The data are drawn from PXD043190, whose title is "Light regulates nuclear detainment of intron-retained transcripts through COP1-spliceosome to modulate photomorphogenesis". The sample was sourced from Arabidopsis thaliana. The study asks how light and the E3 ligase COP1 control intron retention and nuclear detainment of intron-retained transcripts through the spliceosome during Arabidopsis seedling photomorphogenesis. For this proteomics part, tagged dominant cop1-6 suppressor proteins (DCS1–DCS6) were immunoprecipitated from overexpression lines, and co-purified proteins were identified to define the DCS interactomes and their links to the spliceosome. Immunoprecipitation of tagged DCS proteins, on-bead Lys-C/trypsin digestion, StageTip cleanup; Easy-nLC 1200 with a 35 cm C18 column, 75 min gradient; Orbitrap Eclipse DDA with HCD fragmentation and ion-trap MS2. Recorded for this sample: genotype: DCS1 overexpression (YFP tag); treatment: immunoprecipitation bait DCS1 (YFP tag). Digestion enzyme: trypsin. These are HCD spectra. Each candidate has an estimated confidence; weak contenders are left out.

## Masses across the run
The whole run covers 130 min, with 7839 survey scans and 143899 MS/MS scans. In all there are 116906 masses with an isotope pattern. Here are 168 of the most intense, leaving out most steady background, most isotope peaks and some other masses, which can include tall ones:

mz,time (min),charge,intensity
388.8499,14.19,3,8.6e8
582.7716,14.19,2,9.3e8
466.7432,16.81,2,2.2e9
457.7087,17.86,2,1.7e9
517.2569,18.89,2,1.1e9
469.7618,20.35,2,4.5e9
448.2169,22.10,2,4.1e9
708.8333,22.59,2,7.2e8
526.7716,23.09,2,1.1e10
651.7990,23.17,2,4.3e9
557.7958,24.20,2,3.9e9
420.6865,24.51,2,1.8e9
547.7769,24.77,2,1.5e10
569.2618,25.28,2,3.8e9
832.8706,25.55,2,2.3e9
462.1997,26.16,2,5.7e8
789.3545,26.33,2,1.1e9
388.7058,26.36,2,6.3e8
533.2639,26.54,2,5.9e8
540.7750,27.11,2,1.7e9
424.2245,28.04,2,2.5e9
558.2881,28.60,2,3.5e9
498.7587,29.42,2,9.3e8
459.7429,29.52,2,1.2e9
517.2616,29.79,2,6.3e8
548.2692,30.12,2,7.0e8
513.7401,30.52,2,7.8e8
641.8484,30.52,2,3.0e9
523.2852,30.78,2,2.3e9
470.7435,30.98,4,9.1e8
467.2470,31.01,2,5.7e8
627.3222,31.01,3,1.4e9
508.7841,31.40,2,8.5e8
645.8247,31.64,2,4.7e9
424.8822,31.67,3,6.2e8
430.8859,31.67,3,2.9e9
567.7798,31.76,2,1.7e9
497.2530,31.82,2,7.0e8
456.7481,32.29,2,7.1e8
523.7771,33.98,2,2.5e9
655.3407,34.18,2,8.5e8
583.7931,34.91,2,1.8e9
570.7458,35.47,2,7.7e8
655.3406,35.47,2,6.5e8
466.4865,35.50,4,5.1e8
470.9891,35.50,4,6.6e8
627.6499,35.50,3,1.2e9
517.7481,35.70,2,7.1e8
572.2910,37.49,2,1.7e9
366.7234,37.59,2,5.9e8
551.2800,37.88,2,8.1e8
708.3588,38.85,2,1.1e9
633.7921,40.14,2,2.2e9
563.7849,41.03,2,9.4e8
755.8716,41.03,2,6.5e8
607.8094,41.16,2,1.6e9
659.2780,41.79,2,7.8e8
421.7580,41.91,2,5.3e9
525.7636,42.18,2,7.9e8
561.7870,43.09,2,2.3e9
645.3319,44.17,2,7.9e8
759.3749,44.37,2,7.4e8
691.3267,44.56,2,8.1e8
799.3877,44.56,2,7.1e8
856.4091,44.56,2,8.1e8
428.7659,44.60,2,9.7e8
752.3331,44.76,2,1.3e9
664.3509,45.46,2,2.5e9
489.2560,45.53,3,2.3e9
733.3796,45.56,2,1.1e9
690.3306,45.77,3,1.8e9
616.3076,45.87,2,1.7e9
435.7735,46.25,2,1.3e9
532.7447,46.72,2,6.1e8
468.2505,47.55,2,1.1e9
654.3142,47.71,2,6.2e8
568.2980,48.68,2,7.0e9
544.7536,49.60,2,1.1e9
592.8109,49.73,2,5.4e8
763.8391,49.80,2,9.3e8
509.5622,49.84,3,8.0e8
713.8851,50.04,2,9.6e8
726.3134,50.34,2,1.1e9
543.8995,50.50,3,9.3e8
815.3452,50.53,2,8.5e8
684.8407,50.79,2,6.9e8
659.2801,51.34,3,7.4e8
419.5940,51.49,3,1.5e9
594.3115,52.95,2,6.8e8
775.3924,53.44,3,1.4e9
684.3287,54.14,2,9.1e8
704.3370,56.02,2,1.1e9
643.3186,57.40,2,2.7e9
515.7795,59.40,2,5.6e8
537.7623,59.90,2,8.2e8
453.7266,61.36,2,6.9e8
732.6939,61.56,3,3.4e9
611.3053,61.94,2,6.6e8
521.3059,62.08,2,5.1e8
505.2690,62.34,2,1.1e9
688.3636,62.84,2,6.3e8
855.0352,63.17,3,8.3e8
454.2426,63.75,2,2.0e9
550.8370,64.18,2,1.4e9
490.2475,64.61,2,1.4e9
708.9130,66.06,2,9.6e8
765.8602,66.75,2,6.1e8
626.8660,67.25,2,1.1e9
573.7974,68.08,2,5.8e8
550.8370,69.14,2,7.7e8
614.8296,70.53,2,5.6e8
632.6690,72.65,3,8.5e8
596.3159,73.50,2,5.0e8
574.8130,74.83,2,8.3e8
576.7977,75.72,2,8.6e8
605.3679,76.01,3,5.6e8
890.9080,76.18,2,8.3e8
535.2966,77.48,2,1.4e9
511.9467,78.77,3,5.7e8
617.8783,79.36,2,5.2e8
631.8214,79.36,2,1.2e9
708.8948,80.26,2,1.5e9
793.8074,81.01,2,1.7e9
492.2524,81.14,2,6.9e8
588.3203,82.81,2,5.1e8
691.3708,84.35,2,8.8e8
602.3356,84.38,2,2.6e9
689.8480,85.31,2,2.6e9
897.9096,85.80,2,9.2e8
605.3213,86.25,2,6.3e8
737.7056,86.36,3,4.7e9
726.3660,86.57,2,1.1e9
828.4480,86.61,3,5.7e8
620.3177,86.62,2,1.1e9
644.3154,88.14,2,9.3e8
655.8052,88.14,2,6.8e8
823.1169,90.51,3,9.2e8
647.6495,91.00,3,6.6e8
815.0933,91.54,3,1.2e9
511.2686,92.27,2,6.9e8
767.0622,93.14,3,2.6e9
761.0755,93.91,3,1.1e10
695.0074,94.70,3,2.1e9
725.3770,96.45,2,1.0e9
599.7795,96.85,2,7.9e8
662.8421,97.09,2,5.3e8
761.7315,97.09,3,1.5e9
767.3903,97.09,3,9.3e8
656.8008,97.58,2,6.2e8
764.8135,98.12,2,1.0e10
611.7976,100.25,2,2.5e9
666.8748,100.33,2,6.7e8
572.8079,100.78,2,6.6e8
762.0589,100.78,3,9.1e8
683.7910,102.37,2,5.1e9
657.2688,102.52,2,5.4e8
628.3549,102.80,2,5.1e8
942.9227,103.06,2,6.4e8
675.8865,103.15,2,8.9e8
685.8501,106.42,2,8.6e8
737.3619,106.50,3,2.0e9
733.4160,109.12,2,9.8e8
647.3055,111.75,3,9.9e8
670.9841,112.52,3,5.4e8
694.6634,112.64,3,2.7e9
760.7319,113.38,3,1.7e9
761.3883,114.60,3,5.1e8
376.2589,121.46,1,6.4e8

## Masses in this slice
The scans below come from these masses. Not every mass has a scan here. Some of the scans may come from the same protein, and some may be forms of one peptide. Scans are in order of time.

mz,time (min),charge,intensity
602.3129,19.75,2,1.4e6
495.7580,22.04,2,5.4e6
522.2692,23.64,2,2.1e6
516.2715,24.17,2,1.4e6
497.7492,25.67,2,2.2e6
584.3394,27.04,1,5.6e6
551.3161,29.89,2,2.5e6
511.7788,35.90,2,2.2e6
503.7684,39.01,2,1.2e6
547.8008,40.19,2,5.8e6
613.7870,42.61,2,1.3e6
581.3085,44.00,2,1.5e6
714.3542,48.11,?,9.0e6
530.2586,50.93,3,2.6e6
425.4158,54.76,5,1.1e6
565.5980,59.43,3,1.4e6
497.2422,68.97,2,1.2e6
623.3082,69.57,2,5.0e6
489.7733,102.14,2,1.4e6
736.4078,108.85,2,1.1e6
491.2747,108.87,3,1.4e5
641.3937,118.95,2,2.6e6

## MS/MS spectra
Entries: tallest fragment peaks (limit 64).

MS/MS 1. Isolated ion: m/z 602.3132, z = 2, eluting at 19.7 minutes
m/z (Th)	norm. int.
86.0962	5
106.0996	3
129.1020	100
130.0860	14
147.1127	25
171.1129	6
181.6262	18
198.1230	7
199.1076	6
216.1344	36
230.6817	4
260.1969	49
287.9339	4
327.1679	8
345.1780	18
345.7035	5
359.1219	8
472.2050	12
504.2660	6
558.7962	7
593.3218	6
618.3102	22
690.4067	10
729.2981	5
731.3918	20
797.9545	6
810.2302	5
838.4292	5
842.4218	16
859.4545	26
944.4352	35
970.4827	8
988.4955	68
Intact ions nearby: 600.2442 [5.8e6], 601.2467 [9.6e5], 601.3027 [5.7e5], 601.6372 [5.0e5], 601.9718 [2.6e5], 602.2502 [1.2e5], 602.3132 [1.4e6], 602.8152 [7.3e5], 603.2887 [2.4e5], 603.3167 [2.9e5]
Fragment annotation: y1 (147.1127), y2 (260.1969), y4 (504.2660), y5 (618.3102), y6 (731.3918), y7 (859.4545), y8 (988.4955), y9^2 (558.7962), b2 (216.1344), b3 (345.1780), b8 (944.4352), y1-18 (129.1020), y1-17 (130.0860), y7-17 (842.4218), y8-18 (970.4827), b2-18 (198.1230), b2-17 (199.1076), b3-18 (327.1679), int NED (359.1219), int INED (472.2050), immonium L/I (86.0962)
Peptide candidates:
1) SKEQINEDIK (confidence 0.99)
Protein: ATP-dependent Clp protease proteolytic subunit-related protein 1, chloroplastic (CLPR1, Q9XJ35)

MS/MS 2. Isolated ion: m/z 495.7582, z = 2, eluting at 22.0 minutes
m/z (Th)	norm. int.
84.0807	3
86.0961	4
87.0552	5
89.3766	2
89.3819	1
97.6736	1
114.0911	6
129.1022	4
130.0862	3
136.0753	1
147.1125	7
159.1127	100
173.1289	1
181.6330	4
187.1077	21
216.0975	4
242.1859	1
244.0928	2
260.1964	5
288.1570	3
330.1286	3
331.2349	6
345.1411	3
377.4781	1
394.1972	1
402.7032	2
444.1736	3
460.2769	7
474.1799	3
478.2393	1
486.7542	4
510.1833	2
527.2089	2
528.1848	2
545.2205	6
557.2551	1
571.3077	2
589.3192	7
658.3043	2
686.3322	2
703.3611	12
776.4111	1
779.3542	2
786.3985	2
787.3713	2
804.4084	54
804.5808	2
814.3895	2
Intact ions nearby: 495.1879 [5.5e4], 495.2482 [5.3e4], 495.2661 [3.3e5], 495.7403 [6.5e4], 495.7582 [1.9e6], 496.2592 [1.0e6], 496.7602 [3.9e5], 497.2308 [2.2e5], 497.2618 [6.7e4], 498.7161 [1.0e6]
Fragment annotation: y1 (147.1125), y2 (260.1964), y3 (331.2349), y4 (460.2769), y5 (589.3192), y6 (703.3611), y7 (804.4084), b2 (187.1077), b3 (288.1570), y1-18 (129.1022), y1-17 (130.0862), y2-18 (242.1859), y5-18 (571.3077), y6-17 (686.3322), y7-18 (786.3985), y7-17^2 (394.1972), a2 (159.1127), precursor-18^2 (486.7542), int TN (216.0975), int NE (244.0928), int EEA (330.1286), int TNE (345.1411), int NEEA (444.1736), int TNEE (474.1799), immonium K-17 (84.0807), immonium L/I (86.0961), immonium N (87.0552)
Peptide candidates:
1) SVTNEEALK (confidence 0.99)
Protein: Indole-3-acetic acid-amido synthetase GH3.15 (GH3.15, Q8GZ29)

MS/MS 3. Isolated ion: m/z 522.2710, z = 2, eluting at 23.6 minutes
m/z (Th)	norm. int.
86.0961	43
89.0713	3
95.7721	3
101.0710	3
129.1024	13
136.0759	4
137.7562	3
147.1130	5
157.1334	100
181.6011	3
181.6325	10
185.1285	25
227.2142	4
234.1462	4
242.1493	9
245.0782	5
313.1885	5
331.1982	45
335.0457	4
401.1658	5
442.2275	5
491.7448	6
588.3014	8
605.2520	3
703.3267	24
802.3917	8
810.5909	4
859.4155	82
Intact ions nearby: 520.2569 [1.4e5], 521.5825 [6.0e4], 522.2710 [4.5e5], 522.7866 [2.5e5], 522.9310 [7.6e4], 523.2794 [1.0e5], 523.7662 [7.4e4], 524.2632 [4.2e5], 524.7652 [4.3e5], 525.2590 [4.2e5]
Fragment annotation: y1 (147.1130), y2 (234.1462), y3 (331.1982), y5 (588.3014), y6 (703.3267), y7 (802.3917), y8 (859.4155), b2 (185.1285), b3 (242.1493), y1-18 (129.1024), y3-18 (313.1885), y4-17 (442.2275), a2 (157.1334), int DE (245.0782), int GVDE (401.1658), immonium L/I (86.0961), immonium Q (101.0710)
Peptide candidates:
1) AIGVDEQPSK (confidence 0.99)
Protein: D-3-phosphoglycerate dehydrogenase 3, chloroplastic (PGDH3, Q9LT69)

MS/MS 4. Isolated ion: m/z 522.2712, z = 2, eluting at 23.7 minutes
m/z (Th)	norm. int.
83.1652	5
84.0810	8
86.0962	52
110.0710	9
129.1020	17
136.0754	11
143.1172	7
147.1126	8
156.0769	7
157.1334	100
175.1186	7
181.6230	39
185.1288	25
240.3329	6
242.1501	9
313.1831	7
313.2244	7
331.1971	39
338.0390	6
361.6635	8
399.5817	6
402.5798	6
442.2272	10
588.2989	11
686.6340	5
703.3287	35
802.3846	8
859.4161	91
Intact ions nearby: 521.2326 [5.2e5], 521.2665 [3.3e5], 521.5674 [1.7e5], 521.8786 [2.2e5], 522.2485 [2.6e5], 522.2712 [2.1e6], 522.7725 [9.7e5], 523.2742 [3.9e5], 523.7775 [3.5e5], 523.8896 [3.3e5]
The same precursor as scan 3 and at about the same time. The peaks in common include that scan's b2, b3, y1, y3, y5, y6 and y8.
Fragment annotation: y1 (147.1126), y3 (331.1971), y5 (588.2989), y6 (703.3287), y8 (859.4161), b2 (185.1288), b3 (242.1501), y1-18 (129.1020), y3-18 (313.1831), y4-17 (442.2272), a2 (157.1334), immonium K-17 (84.0810), immonium L/I (86.0962)
Peptide candidates:
1) AIGVDEQPSK (confidence 0.99)
Protein: D-3-phosphoglycerate dehydrogenase 3, chloroplastic (PGDH3, Q9LT69)

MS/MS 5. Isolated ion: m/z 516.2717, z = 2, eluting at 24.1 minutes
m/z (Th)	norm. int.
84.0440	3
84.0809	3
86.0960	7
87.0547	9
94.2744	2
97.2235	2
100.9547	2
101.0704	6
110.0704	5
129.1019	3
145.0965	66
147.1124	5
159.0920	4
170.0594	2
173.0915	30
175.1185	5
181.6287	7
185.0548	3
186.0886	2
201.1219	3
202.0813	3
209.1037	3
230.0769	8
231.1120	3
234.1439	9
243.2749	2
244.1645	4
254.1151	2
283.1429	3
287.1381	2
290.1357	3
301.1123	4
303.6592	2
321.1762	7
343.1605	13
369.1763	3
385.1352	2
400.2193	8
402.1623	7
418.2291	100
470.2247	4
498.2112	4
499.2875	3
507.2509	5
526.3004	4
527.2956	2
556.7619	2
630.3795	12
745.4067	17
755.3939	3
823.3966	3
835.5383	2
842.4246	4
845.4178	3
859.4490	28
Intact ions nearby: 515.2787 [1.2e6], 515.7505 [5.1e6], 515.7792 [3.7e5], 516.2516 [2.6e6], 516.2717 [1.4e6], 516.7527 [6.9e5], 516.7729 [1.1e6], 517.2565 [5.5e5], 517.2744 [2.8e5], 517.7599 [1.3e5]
Fragment annotation: y1 (147.1124), y2 (234.1439), y3 (321.1762), y4 (418.2291), y6 (630.3795), y7 (745.4067), y8 (859.4490), b2 (173.0915), b4 (402.1623), y1-18 (129.1019), y4-18 (400.2193), y5-18 (499.2875), y8-17 (842.4246), b4-17 (385.1352), a2 (145.0965), int AN (186.0886), int ND-28 (202.0813), int ND (230.0769), int AND (301.1123), int NDI (343.1605), immonium K-17 (84.0809), immonium L/I (86.0960), immonium N (87.0547)
Peptide candidates:
1) TANDIVPSSK (confidence 0.99)
Protein: Pentatricopeptide repeat-containing protein At1g74850, chloroplastic (PTAC2, Q9S7Q2)

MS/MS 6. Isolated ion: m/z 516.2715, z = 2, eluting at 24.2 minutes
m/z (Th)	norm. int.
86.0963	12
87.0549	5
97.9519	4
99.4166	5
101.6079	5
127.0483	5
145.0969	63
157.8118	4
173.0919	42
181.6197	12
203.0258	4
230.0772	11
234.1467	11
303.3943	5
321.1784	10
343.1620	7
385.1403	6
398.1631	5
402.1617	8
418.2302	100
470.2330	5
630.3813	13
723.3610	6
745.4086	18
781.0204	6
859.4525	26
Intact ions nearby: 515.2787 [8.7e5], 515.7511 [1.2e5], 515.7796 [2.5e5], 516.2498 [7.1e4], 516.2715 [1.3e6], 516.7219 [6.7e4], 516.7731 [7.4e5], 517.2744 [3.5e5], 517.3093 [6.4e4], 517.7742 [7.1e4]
The same precursor as scan 5 and at about the same time. Shared peaks include that scan's b2, b4, y2, y3, y4, y6, y7 and y8.
Fragment annotation: y2 (234.1467), y3 (321.1784), y4 (418.2302), y6 (630.3813), y7 (745.4086), y8 (859.4525), b2 (173.0919), b4 (402.1617), a2 (145.0969), int ND (230.0772), int NDI (343.1620), immonium L/I (86.0963), immonium N (87.0549)
Peptide candidates:
1) TANDIVPSSK (confidence 0.99)
Protein: Pentatricopeptide repeat-containing protein At1g74850, chloroplastic (PTAC2, Q9S7Q2)

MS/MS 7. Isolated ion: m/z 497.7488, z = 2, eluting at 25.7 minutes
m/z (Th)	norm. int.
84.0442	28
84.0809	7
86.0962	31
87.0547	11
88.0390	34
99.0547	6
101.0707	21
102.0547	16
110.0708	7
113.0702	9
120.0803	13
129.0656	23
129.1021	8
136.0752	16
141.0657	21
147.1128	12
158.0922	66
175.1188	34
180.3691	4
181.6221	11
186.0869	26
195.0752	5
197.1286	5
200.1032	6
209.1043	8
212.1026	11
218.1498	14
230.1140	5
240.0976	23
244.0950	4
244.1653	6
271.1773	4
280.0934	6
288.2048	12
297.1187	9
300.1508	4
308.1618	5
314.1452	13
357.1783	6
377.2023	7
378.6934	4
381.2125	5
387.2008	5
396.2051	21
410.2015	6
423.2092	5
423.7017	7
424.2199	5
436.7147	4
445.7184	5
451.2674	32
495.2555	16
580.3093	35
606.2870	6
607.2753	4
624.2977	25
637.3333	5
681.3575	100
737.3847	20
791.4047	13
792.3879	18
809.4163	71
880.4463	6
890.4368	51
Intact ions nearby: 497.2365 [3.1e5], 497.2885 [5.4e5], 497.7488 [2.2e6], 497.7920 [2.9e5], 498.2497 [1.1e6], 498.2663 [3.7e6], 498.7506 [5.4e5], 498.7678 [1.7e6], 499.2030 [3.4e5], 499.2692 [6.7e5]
Fragment annotation: y1 (175.1188), y2 (288.2048), y3 (451.2674), y4 (580.3093), y5 (681.3575), y6 (809.4163), y7 (880.4463), b2 (186.0869), b3 (314.1452), y2-17 (271.1773), y6-18 (791.4047), y6-17 (792.3879), y6-18^2 (396.2051), b3-17 (297.1187), a1 (87.0547), a2 (158.0922), int AQ (200.1032), int QT-18 (212.1026), int QT (230.1140), immonium E-18 (84.0442), immonium L/I (86.0962), immonium Q (101.0707), immonium E (102.0547), immonium Y (136.0752)
Peptide candidates:
1) NAQTEYLR (confidence 0.99)
Protein: Indole-3-acetic acid-amido synthetase GH3.15 (GH3.15, Q8GZ29)

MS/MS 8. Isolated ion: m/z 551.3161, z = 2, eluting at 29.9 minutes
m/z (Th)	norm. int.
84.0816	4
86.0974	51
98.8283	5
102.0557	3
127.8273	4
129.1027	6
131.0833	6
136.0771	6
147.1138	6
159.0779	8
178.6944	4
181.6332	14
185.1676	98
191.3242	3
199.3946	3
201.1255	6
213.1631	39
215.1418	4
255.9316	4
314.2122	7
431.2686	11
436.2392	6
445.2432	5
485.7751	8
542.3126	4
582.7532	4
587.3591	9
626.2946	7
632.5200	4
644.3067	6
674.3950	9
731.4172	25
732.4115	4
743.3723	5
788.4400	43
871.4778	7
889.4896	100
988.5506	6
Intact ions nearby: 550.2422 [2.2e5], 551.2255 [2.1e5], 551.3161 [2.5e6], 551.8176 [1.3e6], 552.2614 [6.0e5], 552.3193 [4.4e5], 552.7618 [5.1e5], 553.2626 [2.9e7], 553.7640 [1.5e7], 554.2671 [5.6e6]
Fragment annotation: y1 (147.1138), y4 (431.2686), y6 (587.3591), y7 (674.3950), y8 (731.4172), y9 (788.4400), y10 (889.4896), y10^2 (445.2432), y11 (988.5506), b2 (213.1631), b3 (314.2122), y1-18 (129.1027), y10-18 (871.4778), y10-18^2 (436.2392), y11-18^2 (485.7751), a2 (185.1676), precursor-18^2 (542.3126), int TG-28 (131.0833), int TG (159.0779), int VT (201.1255), immonium K-17 (84.0816), immonium L/I (86.0974)
Peptide candidates:
1) LVTGGSGVNAVK (confidence 0.99)
Protein: D-3-phosphoglycerate dehydrogenase 3, chloroplastic (PGDH3, Q9LT69)

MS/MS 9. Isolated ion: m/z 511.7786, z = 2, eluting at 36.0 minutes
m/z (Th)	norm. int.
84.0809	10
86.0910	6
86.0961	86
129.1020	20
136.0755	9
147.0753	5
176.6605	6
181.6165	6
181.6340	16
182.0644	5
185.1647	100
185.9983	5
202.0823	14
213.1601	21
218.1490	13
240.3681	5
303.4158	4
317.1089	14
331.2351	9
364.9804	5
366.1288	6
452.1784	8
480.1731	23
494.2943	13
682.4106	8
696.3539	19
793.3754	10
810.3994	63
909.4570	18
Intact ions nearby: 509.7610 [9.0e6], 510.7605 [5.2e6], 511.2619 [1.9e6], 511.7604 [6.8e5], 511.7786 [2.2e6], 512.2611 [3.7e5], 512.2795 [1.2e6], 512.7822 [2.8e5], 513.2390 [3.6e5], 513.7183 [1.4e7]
Fragment annotation: y2 (218.1490), y3 (331.2351), y4 (494.2943), y6 (696.3539), y7 (810.3994), y8 (909.4570), b2 (213.1601), y1-18 (129.1020), y7-17 (793.3754), a2 (185.1647), int NS (202.0823), int NSD (317.1089), int SDY (366.1288), int NSDY (480.1731), immonium K-17 (84.0809), immonium L/I (86.0961), immonium Y (136.0755)
Peptide candidates:
1) LVNSDYIAK (confidence 0.99)
Protein: D-3-phosphoglycerate dehydrogenase 3, chloroplastic (PGDH3, Q9LT69)

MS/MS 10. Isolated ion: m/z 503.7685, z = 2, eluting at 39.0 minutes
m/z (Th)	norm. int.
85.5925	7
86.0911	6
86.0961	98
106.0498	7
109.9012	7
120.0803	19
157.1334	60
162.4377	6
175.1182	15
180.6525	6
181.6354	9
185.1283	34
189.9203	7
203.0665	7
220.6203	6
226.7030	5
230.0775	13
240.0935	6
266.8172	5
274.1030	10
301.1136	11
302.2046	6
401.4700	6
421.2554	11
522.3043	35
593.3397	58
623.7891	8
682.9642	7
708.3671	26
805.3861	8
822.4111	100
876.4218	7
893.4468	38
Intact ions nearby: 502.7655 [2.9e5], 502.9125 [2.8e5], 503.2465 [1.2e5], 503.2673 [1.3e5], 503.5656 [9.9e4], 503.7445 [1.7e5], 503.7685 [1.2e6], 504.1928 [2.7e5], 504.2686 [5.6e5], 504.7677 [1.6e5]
Fragment annotation: y1 (175.1182), y3 (421.2554), y4 (522.3043), y5 (593.3397), y6 (708.3671), y7 (822.4111), y8 (893.4468), b2 (185.1283), y7-17 (805.3861), y8-17 (876.4218), a2 (157.1334), int ND (230.0775), int AND (301.1136), immonium L/I (86.0961), immonium F (120.0803)
Peptide candidates:
1) LANDATFVR (confidence 0.99)
Protein: ABC transporter B family member 6 (ABCB6, Q8LPT1) (or a close relative)

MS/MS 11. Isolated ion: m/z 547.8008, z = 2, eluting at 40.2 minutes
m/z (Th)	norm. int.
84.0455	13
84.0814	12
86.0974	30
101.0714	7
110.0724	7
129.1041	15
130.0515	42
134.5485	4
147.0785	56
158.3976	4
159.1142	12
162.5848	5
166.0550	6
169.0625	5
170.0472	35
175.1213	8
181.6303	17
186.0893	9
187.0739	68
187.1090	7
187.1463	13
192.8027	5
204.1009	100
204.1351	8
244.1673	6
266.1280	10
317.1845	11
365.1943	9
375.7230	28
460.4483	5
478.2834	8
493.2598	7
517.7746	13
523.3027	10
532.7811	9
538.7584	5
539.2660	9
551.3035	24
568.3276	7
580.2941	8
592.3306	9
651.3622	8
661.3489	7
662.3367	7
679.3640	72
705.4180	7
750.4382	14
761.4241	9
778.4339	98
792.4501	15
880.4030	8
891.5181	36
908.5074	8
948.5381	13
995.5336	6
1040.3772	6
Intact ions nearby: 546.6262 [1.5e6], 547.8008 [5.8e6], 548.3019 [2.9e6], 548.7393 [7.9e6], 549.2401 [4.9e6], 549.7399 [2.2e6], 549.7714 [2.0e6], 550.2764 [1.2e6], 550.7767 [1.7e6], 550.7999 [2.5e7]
Fragment annotation: y1 (147.0785), y2 (204.1009), y3 (317.1845), y8 (908.5074), y9 (995.5336), b2 (187.1090), b5 (551.3035), b6 (679.3640), b7 (778.4339), b8 (891.5181), b9 (948.5381), y1-17 (130.0515), y2-18 (186.0893), y2-17 (187.0739), b6-18 (661.3489), b6-17 (662.3367), a2 (159.1142), a5 (523.3027), a6 (651.3622), a7 (750.4382), int HQ (266.1280), int IHQV (478.2834), int NIHQ (493.2598), immonium Q-17 (84.0455), immonium L/I (86.0974), immonium Q (101.0714), immonium H (110.0724)
Peptide candidates:
1) VSNIHQVIGQ (confidence 0.99)
Protein: Pentatricopeptide repeat-containing protein At1g74850, chloroplastic (PTAC2, Q9S7Q2)

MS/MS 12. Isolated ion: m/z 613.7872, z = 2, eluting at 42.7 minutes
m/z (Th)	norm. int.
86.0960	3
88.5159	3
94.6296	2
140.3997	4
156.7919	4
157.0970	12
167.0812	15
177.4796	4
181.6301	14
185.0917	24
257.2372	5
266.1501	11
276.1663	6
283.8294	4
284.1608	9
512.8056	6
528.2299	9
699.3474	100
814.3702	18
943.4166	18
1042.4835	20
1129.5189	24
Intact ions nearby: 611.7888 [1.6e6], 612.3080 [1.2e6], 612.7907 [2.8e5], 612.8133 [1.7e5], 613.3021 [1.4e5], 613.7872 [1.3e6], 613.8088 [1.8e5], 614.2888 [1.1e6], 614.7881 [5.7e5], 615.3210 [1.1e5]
Fragment annotation: y2 (276.1663), y5 (699.3474), y6 (814.3702), y7 (943.4166), y8 (1042.4835), y9 (1129.5189), b2 (185.0917), b3 (284.1608), b5 (528.2299), b2-18 (167.0812), b3-18 (266.1501), a2 (157.0970)
Peptide candidates:
1) PSVEDPYYTR (confidence 0.99)
Protein: Chloroplastic import inner membrane translocase subunit HP30-2 (HP30-2, Q9FLT9)

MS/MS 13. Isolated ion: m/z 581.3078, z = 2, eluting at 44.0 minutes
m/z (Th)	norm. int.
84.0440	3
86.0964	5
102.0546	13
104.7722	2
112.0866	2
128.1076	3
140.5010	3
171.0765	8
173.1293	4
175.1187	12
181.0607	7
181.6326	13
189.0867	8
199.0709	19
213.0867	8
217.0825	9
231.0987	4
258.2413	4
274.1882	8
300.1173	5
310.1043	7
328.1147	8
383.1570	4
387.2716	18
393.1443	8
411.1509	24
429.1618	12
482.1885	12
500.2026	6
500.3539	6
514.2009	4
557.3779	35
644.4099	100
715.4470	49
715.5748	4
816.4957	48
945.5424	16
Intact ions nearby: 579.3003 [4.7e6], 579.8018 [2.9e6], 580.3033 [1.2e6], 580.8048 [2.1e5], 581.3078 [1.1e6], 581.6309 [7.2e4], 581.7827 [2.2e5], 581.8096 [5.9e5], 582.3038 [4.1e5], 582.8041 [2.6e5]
Fragment annotation: y1 (175.1187), y2 (274.1882), y3 (387.2716), y4 (500.3539), y5 (557.3779), y6 (644.4099), y7 (715.4470), y8 (816.4957), y9 (945.5424), b2 (217.0825), b2-18 (199.0709), b3-18 (328.1147), b4-18 (429.1618), b5-18 (500.2026), a1 (102.0546), a2 (189.0867), int ET-18 (213.0867), int ET (231.0987), immonium E-18 (84.0440), immonium L/I (86.0964), immonium R-17 (112.0866)
Peptide candidates:
1) ESETASGILVR (confidence 0.99)
Protein: a variant or close relative of Indole-3-acetic acid-amido synthetase GH3.15 (GH3.15, Q8GZ29)

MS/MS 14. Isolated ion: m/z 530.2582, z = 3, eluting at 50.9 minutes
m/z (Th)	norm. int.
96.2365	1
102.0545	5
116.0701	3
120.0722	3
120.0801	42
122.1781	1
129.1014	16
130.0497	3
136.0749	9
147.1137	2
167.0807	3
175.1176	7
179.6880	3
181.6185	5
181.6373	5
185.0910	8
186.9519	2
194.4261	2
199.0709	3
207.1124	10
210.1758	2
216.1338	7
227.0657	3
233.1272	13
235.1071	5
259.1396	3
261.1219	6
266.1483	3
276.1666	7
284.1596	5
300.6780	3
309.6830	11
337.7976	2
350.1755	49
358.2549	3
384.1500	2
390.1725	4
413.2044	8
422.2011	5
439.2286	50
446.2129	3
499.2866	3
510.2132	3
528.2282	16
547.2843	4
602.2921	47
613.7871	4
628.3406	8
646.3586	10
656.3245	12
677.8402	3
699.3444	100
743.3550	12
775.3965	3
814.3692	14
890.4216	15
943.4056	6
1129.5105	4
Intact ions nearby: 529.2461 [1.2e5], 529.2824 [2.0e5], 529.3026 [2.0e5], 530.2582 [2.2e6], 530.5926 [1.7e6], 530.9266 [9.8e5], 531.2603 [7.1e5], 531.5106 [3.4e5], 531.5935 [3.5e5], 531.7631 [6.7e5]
Against scan 12, this peptide measures about 362.19 Da heavier. The peaks in common include scan 12's y2, y5, y6, y7 and y9. Moved by the same mass: that scan's b2 to 547.2843 (b5 here), b3 to 646.3586 (b6 here), b5 to 890.4216 (b8 here).
Fragment annotation: y1 (175.1176), y2 (276.1666), y3 (439.2286), y4 (602.2921), y5 (699.3444), y5^2 (350.1755), y6 (814.3692), y7 (943.4056), y9 (1129.5105), y10^2 (613.7871), y11^2 (677.8402), b2 (235.1071), b5 (547.2843), b6 (646.3586), b7 (775.3965), b8 (890.4216), y2-17 (259.1396), y3-17 (422.2011), b6-18 (628.3406), a2 (207.1124), int PS-18 (167.0807), int PS (185.0910), int SK (216.1338), int PY-28 (233.1272), int PY (261.1219), int PSV-18 (266.1483), int PSV (284.1596), int PSVE (413.2044), int PSVED (528.2282), immonium E (102.0545), immonium F (120.0801), immonium Y (136.0749)
Peptide candidates:
1) FSKPSVEDPYYTR (confidence 0.99)
Protein: Chloroplastic import inner membrane translocase subunit HP30-2 (HP30-2, Q9FLT9)

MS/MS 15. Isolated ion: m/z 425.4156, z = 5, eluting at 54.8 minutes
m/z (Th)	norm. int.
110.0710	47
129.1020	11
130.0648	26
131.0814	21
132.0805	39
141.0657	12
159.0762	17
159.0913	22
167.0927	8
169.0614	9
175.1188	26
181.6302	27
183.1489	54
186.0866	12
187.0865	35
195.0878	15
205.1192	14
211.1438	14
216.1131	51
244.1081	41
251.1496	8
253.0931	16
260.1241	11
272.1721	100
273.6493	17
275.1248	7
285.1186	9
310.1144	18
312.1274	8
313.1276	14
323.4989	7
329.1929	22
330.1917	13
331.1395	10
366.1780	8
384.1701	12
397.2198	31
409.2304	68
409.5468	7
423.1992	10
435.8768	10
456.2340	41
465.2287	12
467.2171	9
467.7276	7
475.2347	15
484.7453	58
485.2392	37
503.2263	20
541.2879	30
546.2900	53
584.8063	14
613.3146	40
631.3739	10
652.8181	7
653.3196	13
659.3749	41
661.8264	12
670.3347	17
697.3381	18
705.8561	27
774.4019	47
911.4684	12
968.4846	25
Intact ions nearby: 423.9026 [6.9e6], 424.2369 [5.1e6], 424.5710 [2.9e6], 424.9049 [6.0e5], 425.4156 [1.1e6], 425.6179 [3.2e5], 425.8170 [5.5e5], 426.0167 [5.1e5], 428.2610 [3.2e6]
Fragment annotation: -
Peptide candidates: unassigned

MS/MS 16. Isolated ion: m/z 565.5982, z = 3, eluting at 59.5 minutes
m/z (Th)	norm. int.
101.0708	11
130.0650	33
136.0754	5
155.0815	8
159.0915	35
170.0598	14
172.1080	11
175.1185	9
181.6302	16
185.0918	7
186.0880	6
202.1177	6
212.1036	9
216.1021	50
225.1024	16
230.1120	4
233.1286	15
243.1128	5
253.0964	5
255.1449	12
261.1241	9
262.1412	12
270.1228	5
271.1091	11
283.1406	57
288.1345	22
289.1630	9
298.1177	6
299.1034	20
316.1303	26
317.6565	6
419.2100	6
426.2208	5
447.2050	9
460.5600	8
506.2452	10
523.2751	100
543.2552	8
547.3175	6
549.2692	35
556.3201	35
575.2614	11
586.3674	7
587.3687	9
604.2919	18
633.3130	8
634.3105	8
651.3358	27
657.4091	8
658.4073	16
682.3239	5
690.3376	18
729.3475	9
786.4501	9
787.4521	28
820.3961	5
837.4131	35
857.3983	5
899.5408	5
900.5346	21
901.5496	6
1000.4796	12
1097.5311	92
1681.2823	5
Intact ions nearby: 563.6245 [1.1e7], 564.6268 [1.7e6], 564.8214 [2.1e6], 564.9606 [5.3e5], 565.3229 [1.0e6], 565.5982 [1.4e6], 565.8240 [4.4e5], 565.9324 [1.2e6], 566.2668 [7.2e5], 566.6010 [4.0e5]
Fragment annotation: y1 (175.1185), y2 (289.1630), y3 (426.2208), y4 (523.2751), y4^2 (262.1412), y5 (651.3358), y6 (837.4131), y6^2 (419.2100), y7 (1000.4796), y8 (1097.5311), y8^2 (549.2692), y11^2 (690.3376), y11^3 (460.5600), b2 (316.1303), y4-17 (506.2452), y5-17 (634.3105), y5-17^2 (317.6565), b2-18 (298.1177), a2 (288.1345), int PG (155.0815), int GQ (186.0880), int PY-28 (233.1286), int PY (261.1241), int PGQ (283.1406), int PYW (447.2050), int PGQPY (543.2552), int QPYW (575.2614), immonium Q (101.0708), immonium Y (136.0754), immonium W (159.0915)
Peptide candidates:
1) WEPGQPYWQPHNR (confidence 0.99)
Protein: Photosystem II stability/assembly factor HCF136, chloroplastic (HCF136, O82660)

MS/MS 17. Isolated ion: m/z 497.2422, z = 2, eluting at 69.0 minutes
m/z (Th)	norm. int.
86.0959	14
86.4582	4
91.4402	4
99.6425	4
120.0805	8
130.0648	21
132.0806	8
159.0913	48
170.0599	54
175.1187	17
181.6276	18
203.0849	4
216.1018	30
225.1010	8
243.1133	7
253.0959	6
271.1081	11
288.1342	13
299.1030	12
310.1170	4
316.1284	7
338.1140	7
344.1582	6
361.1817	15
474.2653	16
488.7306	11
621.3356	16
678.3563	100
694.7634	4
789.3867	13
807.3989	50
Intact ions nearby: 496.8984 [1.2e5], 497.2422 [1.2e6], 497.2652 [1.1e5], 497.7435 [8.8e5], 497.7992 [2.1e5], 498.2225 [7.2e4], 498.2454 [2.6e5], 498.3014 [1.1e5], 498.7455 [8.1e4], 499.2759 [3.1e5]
Fragment annotation: y1 (175.1187), y3 (361.1817), y4 (474.2653), y5 (621.3356), y6 (678.3563), y7 (807.3989), b2 (316.1284), y3-17 (344.1582), y7-18 (789.3867), a2 (288.1342), precursor-17^2 (488.7306), immonium L/I (86.0959), immonium F (120.0805), immonium W (159.0913)
Peptide candidates:
1) WEGFLGER (confidence 0.99)
Protein: Protein LURP-one-related 12 (At3g15810, Q9LVZ8)

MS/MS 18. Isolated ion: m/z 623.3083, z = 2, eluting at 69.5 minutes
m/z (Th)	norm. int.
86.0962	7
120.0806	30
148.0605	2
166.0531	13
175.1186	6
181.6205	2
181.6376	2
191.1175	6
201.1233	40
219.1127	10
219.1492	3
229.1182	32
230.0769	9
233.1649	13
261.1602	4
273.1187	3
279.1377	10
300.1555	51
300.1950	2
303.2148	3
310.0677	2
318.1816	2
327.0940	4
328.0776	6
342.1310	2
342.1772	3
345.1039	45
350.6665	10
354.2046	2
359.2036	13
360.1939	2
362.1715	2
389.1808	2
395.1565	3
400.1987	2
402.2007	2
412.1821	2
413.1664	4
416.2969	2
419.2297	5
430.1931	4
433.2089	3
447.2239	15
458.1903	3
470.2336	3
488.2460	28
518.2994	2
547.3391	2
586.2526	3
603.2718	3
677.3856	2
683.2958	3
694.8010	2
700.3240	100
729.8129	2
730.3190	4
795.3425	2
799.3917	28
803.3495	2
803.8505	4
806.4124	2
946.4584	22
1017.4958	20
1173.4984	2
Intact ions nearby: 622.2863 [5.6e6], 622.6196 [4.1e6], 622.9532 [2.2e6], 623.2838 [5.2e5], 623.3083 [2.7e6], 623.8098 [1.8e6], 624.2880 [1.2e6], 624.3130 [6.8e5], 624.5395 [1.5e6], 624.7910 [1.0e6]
Fragment annotation: y1 (175.1186), y3 (359.2036), y4 (488.2460), y5 (603.2718), y6 (700.3240), y6^2 (350.6665), y7 (799.3917), y7^2 (400.1987), y8 (946.4584), y9 (1017.4958), b2 (229.1182), b3 (300.1555), b4 (447.2239), y3-17 (342.1772), y4-18 (470.2336), y6-17 (683.2958), a2 (201.1233), a4 (419.2297), int AF-28 (191.1175), int AF (219.1127), int AFV (318.1816), int PDE (342.1310), immonium L/I (86.0962), immonium F (120.0806)
Peptide candidates:
1) DIAFVPDEPSR (confidence 0.99)
Protein: Photosystem II stability/assembly factor HCF136, chloroplastic (HCF136, O82660)

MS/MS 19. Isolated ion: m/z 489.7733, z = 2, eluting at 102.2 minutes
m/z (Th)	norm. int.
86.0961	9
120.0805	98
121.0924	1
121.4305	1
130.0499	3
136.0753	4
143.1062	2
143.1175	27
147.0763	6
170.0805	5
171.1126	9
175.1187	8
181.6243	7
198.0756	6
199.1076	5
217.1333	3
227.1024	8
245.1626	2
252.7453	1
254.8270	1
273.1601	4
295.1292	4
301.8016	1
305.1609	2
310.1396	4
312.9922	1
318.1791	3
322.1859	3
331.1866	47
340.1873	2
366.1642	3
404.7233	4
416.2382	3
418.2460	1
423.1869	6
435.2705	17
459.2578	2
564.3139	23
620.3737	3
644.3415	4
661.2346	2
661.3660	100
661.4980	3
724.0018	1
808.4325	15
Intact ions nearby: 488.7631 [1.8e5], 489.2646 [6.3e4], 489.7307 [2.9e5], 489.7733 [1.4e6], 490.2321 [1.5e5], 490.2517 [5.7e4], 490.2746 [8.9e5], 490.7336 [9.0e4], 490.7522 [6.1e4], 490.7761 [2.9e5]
Fragment annotation: y1 (175.1187), y2 (322.1859), y3 (435.2705), y4 (564.3139), y5 (661.3660), y5^2 (331.1866), y6 (808.4325), y6^2 (404.7233), b2 (171.1126), b3 (318.1791), y2-17 (305.1609), y3-17 (418.2460), y5-17 (644.3415), a2 (143.1175), int PE-28 (199.1076), int PE (227.1024), int PEL (340.1873), immonium L/I (86.0961), immonium F (120.0805)
Peptide candidates:
1) GLFPELFR (confidence 0.99)
Protein: Pentatricopeptide repeat-containing protein At1g74850, chloroplastic (PTAC2, Q9S7Q2)

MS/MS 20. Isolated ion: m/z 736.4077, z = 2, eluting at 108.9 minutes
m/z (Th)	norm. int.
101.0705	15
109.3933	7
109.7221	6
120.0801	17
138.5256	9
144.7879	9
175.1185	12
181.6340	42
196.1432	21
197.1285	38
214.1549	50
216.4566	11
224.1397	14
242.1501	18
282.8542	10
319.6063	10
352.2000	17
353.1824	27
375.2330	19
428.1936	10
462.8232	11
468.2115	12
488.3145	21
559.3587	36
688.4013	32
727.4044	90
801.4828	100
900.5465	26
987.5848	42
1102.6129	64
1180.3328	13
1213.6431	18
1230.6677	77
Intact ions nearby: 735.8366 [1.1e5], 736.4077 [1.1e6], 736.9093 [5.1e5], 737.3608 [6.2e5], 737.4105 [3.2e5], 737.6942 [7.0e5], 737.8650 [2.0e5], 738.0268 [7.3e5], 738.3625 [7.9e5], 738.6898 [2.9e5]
Fragment annotation: y1 (175.1185), y3 (375.2330), y4 (488.3145), y5 (559.3587), y6 (688.4013), y7 (801.4828), y8 (900.5465), y9 (987.5848), y10 (1102.6129), y11 (1230.6677), b2 (242.1501), y11-17 (1213.6431), b2-18 (224.1397), b3-18 (352.2000), b3-17 (353.1824), b4-17 (468.2115), a1 (101.0705), a2 (214.1549), precursor-18^2 (727.4044)
Peptide candidates:
1) QIQDSVLEAILSR (confidence 0.99)
Protein: Indole-3-acetic acid-amido synthetase GH3.15 (GH3.15, Q8GZ29)

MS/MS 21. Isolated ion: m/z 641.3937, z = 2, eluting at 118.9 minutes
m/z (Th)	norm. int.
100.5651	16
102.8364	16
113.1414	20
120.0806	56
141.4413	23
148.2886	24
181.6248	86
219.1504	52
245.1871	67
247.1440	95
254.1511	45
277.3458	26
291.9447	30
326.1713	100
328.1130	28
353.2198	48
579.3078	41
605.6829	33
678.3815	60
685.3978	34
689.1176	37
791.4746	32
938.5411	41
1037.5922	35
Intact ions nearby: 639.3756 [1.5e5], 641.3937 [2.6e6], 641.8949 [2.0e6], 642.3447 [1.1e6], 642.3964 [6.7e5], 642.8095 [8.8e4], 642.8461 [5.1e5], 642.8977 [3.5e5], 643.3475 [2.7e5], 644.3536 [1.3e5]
Fragment annotation: y2 (245.1871), b2 (247.1440), b6 (685.3978), b9 (938.5411), b10 (1037.5922), a2 (219.1504), int PGV (254.1511), int PID (326.1713), int PGVV (353.2198), immonium F (120.0806)
Peptide candidates:
1) VFLPIDPGVVLL (confidence 0.80)
2) another sequence or form (confidence 0.20)
Protein: Photosystem II stability/assembly factor HCF136, chloroplastic (HCF136, O82660), if the peptide is right

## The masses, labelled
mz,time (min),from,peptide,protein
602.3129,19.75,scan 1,SKEQINEDIK,CLPR1
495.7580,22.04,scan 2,SVTNEEALK,GH3.15
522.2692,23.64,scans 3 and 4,AIGVDEQPSK,PGDH3
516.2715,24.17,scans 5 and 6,TANDIVPSSK,PTAC2
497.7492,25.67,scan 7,NAQTEYLR,GH3.15
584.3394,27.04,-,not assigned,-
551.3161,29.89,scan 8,LVTGGSGVNAVK,PGDH3
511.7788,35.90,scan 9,LVNSDYIAK,PGDH3
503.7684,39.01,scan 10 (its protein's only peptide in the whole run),LANDATFVR,ABCB6 (or a close relative) (rests on one peptide)
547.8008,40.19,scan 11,VSNIHQVIGQ,PTAC2
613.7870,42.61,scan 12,PSVEDPYYTR,HP30-2
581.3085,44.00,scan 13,ESETASGILVR,a variant or close relative of GH3.15
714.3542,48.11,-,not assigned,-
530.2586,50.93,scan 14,FSKPSVEDPYYTR,HP30-2
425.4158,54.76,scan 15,not assigned,-
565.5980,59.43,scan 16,WEPGQPYWQPHNR,HCF136
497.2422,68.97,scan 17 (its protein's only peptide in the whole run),WEGFLGER,At3g15810 (rests on one peptide)
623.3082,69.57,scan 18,DIAFVPDEPSR,HCF136
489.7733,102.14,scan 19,GLFPELFR,PTAC2
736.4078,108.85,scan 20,QIQDSVLEAILSR,GH3.15
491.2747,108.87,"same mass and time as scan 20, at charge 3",QIQDSVLEAILSR,GH3.15
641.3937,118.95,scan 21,VFLPIDPGVVLL (uncertain),"HCF136, if the peptide is right"

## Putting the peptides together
- Scans 2, 7, 13 and 20: 4 peptides of Indole-3-acetic acid-amido synthetase GH3.15 (GH3.15, Q8GZ29) or of its close relatives.
- Scans 3, 4, 8 and 9: 3 peptides of D-3-phosphoglycerate dehydrogenase 3, chloroplastic (PGDH3, Q9LT69). These scans cover residues 387-398, 434-442 and 559-568 of its 588 residues.
- Scans 5, 6, 11 and 19: 3 peptides of Pentatricopeptide repeat-containing protein At1g74850, chloroplastic (PTAC2, Q9S7Q2). These scans cover residues 449-458, 628-637 and 698-705 of its 862 residues.
- Scans 12 and 14: 2 peptides of Chloroplastic import inner membrane translocase subunit HP30-2 (HP30-2, Q9FLT9). These scans cover residues 181-193 of its 259 residues.
- Scans 16 and 18: 2 peptides of Photosystem II stability/assembly factor HCF136, chloroplastic (HCF136, O82660). These scans cover residues 100-110 and 273-285 of its 403 residues. Scan 21 may belong here too.